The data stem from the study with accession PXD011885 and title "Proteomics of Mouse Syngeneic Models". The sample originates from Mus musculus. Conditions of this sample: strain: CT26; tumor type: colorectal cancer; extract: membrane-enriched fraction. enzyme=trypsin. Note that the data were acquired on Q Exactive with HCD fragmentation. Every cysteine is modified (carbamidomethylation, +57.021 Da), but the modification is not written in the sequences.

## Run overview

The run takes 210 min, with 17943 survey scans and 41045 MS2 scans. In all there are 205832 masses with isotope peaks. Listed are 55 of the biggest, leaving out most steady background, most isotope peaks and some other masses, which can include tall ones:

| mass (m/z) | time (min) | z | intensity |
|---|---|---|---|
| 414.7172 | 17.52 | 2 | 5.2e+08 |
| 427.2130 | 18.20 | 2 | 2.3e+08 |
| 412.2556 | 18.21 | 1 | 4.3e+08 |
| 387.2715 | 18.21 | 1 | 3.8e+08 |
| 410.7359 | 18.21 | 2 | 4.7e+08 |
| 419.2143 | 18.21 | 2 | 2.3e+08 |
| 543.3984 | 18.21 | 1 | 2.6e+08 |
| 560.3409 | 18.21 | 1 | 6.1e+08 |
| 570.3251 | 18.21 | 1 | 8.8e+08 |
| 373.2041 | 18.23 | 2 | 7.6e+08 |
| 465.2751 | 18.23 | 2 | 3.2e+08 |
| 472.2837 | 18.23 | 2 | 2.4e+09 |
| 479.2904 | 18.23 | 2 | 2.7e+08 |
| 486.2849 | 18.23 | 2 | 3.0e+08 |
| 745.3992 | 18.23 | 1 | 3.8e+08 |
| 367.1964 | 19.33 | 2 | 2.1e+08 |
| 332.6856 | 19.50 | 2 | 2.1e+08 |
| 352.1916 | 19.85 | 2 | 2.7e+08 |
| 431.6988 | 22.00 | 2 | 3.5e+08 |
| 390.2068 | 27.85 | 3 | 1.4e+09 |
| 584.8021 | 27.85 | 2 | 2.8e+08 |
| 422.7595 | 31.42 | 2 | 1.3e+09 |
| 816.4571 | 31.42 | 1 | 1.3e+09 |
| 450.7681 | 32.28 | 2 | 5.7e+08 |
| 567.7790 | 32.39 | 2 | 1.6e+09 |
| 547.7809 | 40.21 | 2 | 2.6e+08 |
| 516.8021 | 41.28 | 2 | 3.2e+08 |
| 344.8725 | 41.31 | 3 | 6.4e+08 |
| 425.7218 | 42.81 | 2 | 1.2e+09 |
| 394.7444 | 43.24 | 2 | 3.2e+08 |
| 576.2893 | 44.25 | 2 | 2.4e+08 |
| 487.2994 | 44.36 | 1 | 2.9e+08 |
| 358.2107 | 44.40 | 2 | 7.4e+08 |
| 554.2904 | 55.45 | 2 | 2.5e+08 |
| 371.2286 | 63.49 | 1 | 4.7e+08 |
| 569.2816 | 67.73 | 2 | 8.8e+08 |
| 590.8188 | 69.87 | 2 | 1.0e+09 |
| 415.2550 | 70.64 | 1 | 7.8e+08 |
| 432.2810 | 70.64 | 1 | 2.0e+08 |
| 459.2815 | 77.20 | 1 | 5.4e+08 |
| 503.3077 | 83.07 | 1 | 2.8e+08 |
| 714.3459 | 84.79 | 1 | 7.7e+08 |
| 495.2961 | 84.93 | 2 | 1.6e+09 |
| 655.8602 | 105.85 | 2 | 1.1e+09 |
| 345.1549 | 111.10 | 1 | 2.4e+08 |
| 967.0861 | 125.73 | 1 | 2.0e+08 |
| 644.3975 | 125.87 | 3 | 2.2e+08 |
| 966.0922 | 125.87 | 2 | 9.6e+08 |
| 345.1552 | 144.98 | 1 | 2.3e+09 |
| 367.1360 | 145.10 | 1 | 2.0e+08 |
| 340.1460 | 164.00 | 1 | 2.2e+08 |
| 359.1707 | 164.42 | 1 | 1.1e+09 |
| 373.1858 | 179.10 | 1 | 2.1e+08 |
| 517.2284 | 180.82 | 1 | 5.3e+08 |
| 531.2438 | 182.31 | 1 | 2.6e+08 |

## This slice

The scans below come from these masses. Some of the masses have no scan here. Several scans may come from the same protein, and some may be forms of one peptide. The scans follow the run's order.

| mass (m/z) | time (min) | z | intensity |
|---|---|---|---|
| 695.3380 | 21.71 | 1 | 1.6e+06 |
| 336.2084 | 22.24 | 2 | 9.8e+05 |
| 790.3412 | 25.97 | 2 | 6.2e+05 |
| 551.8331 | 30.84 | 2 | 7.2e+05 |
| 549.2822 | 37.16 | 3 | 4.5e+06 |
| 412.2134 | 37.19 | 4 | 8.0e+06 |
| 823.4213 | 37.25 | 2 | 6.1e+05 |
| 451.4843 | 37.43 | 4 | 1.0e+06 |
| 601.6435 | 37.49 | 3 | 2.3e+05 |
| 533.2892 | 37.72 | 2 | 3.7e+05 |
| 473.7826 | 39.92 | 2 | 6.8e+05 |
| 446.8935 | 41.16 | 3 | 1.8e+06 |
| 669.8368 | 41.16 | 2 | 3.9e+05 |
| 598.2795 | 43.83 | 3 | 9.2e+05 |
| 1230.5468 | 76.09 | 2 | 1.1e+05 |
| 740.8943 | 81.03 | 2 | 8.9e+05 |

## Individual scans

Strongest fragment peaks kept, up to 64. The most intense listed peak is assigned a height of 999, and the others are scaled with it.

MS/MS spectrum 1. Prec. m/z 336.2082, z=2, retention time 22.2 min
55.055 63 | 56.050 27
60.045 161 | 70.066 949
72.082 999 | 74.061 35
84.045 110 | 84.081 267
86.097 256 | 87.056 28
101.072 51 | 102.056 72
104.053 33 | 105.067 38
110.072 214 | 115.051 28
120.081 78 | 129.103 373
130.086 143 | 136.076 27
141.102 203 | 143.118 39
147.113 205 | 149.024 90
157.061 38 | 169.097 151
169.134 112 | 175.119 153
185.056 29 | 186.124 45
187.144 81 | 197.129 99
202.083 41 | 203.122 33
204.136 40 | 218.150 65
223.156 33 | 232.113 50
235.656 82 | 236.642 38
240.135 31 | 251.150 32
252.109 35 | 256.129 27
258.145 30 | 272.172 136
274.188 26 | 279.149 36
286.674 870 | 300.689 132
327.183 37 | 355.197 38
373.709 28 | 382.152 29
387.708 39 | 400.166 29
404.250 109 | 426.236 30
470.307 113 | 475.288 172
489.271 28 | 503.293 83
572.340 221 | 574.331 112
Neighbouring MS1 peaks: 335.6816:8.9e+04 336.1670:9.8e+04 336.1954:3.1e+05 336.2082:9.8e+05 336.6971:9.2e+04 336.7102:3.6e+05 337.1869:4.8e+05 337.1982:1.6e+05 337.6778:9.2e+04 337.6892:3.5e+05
Shortlist:
- VPASVAK: confident, 98%
Protein: Mitochondrial antiviral-signaling protein (Mavs, Q8VCF0)
Marked peaks: 72.082 [imm. V], 70.066 [imm. P], 286.674 [y6²⁺], 129.103 [y1-H2O], 84.081 [imm. K-NH3], 572.340 [y6], 147.113 [y1], 141.102 [internal PA-CO], 475.288 [y5], 60.045 [imm. S], 169.097 [internal PA], 130.086 [y1-NH3], 169.134 [a2], 404.250 [y4], 197.129 [b2], 218.150 [y2], 355.197 [b4], 240.135 [internal ASV-H2O], 258.145 [internal ASV], 426.236 [internal PASVA], 256.129 [internal PAS]

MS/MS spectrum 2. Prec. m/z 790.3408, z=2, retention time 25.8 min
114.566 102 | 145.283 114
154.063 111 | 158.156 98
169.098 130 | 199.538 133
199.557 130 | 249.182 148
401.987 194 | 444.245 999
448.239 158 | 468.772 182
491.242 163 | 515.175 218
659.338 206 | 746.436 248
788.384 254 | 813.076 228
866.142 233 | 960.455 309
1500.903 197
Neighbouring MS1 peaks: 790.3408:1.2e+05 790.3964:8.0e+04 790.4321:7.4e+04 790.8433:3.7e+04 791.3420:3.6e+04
Shortlist:
- ESGSDGSTAESQPAEK: probable, 90%
Protein: Deoxynucleotidyltransferase terminal-interacting protein 2 (Dnttip2, Q8R2M2)
Marked peaks: 444.245 [y4], 960.455 [y9], 788.384 [y7], 515.175 [b6-H2O], 659.338 [y6], 169.098 [internal PA]

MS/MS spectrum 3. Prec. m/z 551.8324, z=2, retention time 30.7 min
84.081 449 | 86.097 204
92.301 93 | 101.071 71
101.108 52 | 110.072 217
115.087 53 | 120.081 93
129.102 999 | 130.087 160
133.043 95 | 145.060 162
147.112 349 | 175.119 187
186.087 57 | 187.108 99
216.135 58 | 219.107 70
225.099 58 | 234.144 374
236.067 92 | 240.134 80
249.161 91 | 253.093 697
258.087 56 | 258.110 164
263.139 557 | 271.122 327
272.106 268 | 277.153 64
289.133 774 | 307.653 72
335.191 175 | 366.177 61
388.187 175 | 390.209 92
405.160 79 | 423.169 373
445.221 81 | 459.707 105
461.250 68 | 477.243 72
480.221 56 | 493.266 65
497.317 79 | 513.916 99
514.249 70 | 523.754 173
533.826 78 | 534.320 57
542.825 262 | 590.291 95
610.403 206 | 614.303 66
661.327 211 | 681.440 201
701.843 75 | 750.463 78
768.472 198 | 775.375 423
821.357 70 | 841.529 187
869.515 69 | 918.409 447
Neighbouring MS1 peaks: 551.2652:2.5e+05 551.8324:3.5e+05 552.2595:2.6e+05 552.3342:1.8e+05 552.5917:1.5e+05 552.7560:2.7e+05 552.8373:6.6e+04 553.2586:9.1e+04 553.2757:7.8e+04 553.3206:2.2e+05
Shortlist:
- RQIVIASTSK: confident, 99%
Protein: Deoxynucleotidyltransferase terminal-interacting protein 2 (Dnttip2, Q8R2M2)
Marked peaks: 129.102 [y1-H2O], 84.081 [imm. K-NH3], 234.144 [y2], 147.112 [y1], 542.825 [precursor-H2O²⁺], 610.403 [b5], 86.097 [imm. L/I], 681.440 [b6], 768.472 [b7], 841.529 [a8], 335.191 [y3], 130.087 [y1-NH3], 497.317 [b4], 750.463 [b7-H2O], 101.071 [imm. Q], 869.515 [b8], 493.266 [y5], 216.135 [y2-H2O], 101.108 [imm. K]

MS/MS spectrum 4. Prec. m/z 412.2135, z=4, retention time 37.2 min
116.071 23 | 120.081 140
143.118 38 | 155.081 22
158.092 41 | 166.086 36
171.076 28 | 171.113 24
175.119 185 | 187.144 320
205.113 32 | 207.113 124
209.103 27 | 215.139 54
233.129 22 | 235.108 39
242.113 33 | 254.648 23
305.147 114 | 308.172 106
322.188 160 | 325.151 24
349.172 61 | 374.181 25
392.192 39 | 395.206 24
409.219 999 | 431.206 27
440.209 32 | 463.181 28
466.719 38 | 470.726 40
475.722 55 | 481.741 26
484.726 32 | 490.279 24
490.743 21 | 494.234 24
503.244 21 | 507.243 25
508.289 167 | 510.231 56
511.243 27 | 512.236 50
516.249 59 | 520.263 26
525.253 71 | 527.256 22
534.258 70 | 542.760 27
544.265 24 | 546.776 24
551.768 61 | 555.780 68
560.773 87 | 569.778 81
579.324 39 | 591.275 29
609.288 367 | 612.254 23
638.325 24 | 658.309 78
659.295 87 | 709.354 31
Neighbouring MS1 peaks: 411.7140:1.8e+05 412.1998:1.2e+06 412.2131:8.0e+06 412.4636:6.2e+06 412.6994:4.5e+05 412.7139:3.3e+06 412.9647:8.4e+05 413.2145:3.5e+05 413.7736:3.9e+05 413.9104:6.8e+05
Shortlist:
- VAHSDKPGSTSAVSFR: confident, 99%
Protein: Vesicle-associated membrane protein-associated protein A (Vapa, Q9WV55)
Marked peaks: 409.219 [y3], 175.119 [y1], 508.289 [y4], 322.188 [y2], 120.081 [imm. F], 207.113 [internal SF-CO], 308.172 [b3], 560.773 [b12-H2O²⁺], 569.778 [b12²⁺], 525.253 [b11-H2O²⁺], 534.258 [b11²⁺], 510.231 [b5], 158.092 [y1-NH3], 579.324 [y5], 392.192 [y3-NH3], 235.108 [internal SF], 143.118 [a2], 242.113 [internal PGS], 205.113 [y3²⁺], 209.103 [internal AH], 481.741 [b10-H2O²⁺], 490.279 [y4-H2O], 171.113 [b2], 638.325 [b6], 395.206 [b4], 254.648 [y4²⁺], 155.081 [internal PG], 490.743 [b10²⁺]

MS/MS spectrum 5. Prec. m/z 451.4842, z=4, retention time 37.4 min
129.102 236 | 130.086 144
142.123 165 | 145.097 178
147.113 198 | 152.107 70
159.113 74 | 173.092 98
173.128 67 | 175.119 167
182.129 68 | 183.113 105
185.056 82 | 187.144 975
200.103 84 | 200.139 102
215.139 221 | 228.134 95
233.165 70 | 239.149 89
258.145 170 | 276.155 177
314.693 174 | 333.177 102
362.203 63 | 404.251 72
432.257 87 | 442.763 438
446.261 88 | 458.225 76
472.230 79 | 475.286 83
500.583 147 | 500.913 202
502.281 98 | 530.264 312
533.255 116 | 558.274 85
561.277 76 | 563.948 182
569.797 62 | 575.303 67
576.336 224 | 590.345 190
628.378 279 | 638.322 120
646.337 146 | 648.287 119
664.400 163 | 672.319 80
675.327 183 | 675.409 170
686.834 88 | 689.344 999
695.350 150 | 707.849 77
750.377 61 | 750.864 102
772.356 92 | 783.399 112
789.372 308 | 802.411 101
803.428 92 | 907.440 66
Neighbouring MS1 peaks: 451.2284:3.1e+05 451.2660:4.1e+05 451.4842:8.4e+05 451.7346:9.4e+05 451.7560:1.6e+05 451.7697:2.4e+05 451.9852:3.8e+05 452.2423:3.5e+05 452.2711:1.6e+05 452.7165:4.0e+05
Shortlist:
- LTAQNHQNLHIQEEK: confident, 99%
Protein: Deoxynucleotidyltransferase terminal-interacting protein 2 (Dnttip2, Q8R2M2)
Marked peaks: 187.144 [a2], 530.264 [y13³⁺], 129.102 [y1-H2O], 215.139 [b2], 147.113 [y1], 563.948 [y14³⁺], 276.155 [y2], 258.145 [y2-H2O], 695.350 [y11²⁺], 646.337 [y5], 130.086 [y1-NH3], 638.322 [y10²⁺], 533.255 [y4], 783.399 [y6], 750.864 [y12-NH3²⁺], 333.177 [b6²⁺], 686.834 [y11-NH3²⁺], 561.277 [y9-NH3²⁺], 907.440 [b8], 569.797 [y9²⁺], 750.377 [y12-H2O²⁺]

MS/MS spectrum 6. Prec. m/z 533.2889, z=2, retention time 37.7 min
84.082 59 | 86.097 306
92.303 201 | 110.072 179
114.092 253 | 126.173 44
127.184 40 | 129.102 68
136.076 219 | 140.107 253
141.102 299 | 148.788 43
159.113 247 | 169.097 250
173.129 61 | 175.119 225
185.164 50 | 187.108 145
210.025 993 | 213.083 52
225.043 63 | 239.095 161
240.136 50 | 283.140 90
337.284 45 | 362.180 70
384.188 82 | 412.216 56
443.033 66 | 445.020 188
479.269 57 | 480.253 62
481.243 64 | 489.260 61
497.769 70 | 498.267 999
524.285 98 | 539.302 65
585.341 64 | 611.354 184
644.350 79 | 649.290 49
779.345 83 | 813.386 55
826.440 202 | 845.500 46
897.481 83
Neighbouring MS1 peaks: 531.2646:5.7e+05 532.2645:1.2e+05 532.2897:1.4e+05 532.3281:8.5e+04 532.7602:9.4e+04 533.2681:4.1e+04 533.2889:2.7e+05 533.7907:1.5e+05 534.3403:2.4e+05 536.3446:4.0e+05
Shortlist:
- APANTIPPER: confident, 99%
Protein: Mitochondrial antiviral-signaling protein (Mavs, Q8VCF0)
Marked peaks: 498.267 [y4], 86.097 [imm. L/I], 141.102 [a2], 169.097 [b2], 175.119 [y1], 826.440 [y7], 611.354 [y5], 524.285 [precursor-H2O²⁺], 283.140 [internal PAN], 897.481 [y8], 384.188 [y3-NH3], 497.769 [y9²⁺], 481.243 [y4-NH3], 480.253 [y4-H2O], 489.260 [y9-NH3²⁺], 240.136 [b3]

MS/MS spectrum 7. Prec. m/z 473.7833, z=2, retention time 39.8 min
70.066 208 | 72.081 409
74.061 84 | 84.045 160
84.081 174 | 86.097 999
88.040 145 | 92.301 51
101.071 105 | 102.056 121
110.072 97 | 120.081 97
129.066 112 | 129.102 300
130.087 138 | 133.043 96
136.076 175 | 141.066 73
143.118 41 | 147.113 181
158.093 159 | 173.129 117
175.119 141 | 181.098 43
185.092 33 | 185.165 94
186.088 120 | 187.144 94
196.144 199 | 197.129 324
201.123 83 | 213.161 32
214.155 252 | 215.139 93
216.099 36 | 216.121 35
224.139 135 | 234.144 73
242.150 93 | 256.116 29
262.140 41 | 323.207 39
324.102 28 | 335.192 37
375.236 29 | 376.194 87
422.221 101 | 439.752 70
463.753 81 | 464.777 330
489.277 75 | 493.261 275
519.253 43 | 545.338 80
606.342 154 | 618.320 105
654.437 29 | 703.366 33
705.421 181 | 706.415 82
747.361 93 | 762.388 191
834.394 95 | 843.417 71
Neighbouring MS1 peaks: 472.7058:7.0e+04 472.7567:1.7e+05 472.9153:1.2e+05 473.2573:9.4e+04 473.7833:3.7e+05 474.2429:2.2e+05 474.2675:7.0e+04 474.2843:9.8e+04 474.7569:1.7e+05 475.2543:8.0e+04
Compared with scan 3, this peptide measures about 156.10 Da lighter. The peaks in common include that scan's y1, y2, y3 and y5.
Shortlist:
- QIVIASTSK: confident, 99%
Protein: Deoxynucleotidyltransferase terminal-interacting protein 2 (Dnttip2, Q8R2M2)
Marked peaks: 86.097 [imm. L/I], 72.081 [imm. V], 464.777 [precursor-H2O²⁺], 129.102 [y1-H2O], 493.261 [y5], 214.155 [a2], 147.113 [y1], 705.421 [y7], 84.081 [imm. K-NH3], 84.045 [imm. Q-NH3], 606.342 [y6], 130.087 [y1-NH3], 224.139 [b2-H2O], 101.071 [a1], 422.221 [y4], 185.165 [internal IV-CO], 242.150 [b2], 74.061 [imm. T], 234.144 [y2], 323.207 [b3-H2O], 335.192 [y3], 213.161 [internal IV]

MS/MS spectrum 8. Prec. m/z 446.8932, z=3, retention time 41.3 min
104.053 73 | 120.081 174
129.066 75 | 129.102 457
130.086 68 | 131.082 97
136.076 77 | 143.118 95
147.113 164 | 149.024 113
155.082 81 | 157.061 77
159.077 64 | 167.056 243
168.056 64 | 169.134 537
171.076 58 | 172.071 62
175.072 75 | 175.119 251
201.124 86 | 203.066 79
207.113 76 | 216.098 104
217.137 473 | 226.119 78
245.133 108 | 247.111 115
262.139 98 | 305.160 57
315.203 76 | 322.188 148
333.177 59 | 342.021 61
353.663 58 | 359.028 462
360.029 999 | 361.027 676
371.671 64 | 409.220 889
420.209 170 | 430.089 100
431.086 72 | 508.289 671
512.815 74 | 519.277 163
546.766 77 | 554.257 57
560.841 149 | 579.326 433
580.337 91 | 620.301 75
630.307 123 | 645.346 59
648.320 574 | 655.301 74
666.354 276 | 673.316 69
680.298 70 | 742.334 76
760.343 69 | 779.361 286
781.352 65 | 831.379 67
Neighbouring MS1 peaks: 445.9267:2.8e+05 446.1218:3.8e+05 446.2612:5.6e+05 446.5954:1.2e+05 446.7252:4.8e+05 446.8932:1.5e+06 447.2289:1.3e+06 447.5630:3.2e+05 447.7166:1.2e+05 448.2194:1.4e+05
Against scan 4, this peptide measures about 307.17 Da lighter. Recurring here: scan 4's y1, y2, y3, y4 and y5. Shifted by that mass: scan 4's b5 to 203.066 (b2 here).
Shortlist:
- SDKPGSTSAVSFR: confident, 99%
Protein: Vesicle-associated membrane protein-associated protein A (Vapa, Q9WV55)
Marked peaks: 409.220 [y3], 508.289 [y4], 579.326 [y5], 666.354 [y6], 175.119 [y1], 120.081 [imm. F], 322.188 [y2], 203.066 [b2], 742.334 [b8-H2O], 175.072 [a2], 655.301 [b7-H2O], 760.343 [b8], 673.316 [b7], 831.379 [b9], 371.671 [b8-H2O²⁺], 554.257 [b6-H2O], 305.160 [y2-NH3]

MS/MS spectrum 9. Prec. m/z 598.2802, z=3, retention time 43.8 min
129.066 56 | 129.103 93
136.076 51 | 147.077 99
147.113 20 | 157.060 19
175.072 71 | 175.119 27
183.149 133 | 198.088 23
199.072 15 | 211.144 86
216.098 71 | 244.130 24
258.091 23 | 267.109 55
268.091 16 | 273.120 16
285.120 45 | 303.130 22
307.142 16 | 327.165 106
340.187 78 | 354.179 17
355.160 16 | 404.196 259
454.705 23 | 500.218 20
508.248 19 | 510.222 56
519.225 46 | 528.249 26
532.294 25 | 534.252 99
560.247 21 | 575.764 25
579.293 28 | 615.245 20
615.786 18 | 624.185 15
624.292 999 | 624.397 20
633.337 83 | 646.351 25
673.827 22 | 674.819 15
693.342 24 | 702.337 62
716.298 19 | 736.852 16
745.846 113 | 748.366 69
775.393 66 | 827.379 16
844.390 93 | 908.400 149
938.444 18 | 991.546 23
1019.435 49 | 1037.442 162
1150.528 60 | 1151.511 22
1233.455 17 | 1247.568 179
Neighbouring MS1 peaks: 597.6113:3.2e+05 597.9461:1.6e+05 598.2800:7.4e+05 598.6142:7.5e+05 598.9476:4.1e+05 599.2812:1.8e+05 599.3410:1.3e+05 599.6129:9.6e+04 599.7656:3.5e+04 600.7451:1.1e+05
Shortlist:
- SSQSGVPLECDTKPCK: confident, 99%
Protein: Deoxynucleotidyltransferase terminal-interacting protein 2 (Dnttip2, Q8R2M2)
Marked peaks: 624.292 [y10²⁺], 404.196 [y3], 1247.568 [y10], 1037.442 [y8], 908.400 [y7], 183.149 [internal PL-CO], 745.846 [y13²⁺], 147.077 [a2], 129.103 [y1-H2O], 844.390 [y15-H2O²⁺], 211.144 [internal PL], 633.337 [y5], 340.187 [internal PLE], 175.072 [b2], 216.098 [internal SQ], 748.366 [y6], 702.337 [y12²⁺], 1150.528 [y9], 510.222 [y8-H2O²⁺], 1019.435 [y8-H2O], 519.225 [y8²⁺], 285.120 [b3-H2O], 528.249 [b6-H2O], 575.764 [y9²⁺], 532.294 [y4], 693.342 [y12-H2O²⁺], 244.130 [internal SGV], 198.088 [internal SQ-H2O], 258.091 [internal PC], 454.705 [y7²⁺], 673.827 [y11²⁺], 303.130 [b3], 500.218 [internal PLEC], 147.113 [y1], 615.245 [internal PLECD], 157.060 [b2-H2O], 615.786 [y10-NH3²⁺], 273.120 [internal QSG], 307.142 [y2], 736.852 [y13-H2O²⁺]

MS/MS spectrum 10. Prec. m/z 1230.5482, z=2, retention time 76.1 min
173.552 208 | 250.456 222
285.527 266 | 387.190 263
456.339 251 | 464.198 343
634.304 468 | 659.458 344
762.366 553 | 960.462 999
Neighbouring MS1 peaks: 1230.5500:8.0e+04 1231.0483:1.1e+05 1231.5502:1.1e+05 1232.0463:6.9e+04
Shortlist:
- SDLAQLGGGGGGGDDNEPTGAGISDDK: possible, 60%
- none of these: possible, 40%
Protein: Deoxynucleotidyltransferase terminal-interacting protein 2 (Dnttip2, Q8R2M2), if the peptide is right
Marked peaks: 960.462 [y10], 762.366 [y8], 634.304 [y6], 464.198 [y4], 387.190 [b4]

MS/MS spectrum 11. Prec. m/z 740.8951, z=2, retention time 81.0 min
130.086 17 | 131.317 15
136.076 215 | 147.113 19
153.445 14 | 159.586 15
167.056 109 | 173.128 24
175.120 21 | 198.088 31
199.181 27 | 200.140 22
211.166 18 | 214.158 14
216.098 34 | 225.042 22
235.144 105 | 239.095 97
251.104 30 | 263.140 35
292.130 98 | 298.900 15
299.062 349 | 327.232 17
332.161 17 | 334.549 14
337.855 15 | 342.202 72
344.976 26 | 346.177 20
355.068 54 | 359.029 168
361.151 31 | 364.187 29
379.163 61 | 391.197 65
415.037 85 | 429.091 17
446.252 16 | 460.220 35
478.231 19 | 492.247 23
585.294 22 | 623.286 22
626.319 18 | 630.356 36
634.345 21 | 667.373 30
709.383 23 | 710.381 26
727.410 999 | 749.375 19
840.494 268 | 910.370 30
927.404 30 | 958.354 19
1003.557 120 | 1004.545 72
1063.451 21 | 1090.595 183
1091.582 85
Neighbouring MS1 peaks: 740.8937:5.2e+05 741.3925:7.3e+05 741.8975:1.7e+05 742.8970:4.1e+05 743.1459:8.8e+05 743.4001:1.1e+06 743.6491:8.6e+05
Shortlist:
- VYQSYLPPGTSLR: confident, 99%
Protein: Mitochondrial antiviral-signaling protein (Mavs, Q8VCF0)
Marked peaks: 727.410 [y7], 840.494 [y8], 136.076 [imm. Y], 1090.595 [y10], 1003.557 [y9], 235.144 [a2], 292.130 [internal YQ], 391.197 [b3], 379.163 [internal YQS], 630.356 [y6], 263.140 [b2], 460.220 [b4-H2O], 216.098 [internal QS], 361.151 [internal YQS-H2O], 198.088 [internal QS-H2O], 251.104 [internal SY], 364.187 [internal SYL], 710.381 [y7-NH3], 492.247 [internal QSYL], 623.286 [b5-H2O], 175.120 [y1], 346.177 [internal SYL-H2O], 478.231 [b4]

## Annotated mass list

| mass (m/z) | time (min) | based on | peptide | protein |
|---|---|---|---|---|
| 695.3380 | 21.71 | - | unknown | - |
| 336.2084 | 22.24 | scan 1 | VPASVAK | Mavs |
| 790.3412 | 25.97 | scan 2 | ESGSDGSTAESQPAEK | Dnttip2 |
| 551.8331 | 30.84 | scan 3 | RQIVIASTSK | Dnttip2 |
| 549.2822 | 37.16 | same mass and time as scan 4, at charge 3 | VAHSDKPGSTSAVSFR | Vapa |
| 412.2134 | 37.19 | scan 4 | VAHSDKPGSTSAVSFR | Vapa |
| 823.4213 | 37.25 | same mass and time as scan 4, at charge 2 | VAHSDKPGSTSAVSFR | Vapa |
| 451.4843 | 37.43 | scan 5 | LTAQNHQNLHIQEEK | Dnttip2 |
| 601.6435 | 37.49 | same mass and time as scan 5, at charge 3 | LTAQNHQNLHIQEEK | Dnttip2 |
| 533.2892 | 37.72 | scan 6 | APANTIPPER | Mavs |
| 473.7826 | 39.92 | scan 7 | QIVIASTSK | Dnttip2 |
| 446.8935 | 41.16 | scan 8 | SDKPGSTSAVSFR | Vapa |
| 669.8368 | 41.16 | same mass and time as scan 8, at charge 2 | SDKPGSTSAVSFR | Vapa |
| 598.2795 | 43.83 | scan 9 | SSQSGVPLECDTKPCK | Dnttip2 |
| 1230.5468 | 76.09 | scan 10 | SDLAQLGGGGGGGDDNEPTGAGISDDK (uncertain) | Dnttip2, if the peptide is right |
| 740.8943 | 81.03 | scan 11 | VYQSYLPPGTSLR | Mavs |

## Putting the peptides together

- Scans 1, 6 and 11: 3 peptides of Mitochondrial antiviral-signaling protein (Mavs, Q8VCF0). These scans cover residues 91-103 and 340-356 of its 503 residues.
- Scans 2, 3, 5, 7 and 9: 5 peptides of Deoxynucleotidyltransferase terminal-interacting protein 2 (Dnttip2, Q8R2M2). These scans cover residues 36-51, 102-111, 269-283 and 413-428 of its 758 residues. Scan 10 may belong here too.
- Scans 4 and 8: 2 peptides of Vesicle-associated membrane protein-associated protein A (Vapa, Q9WV55). These scans cover residues 206-221 of its 249 residues.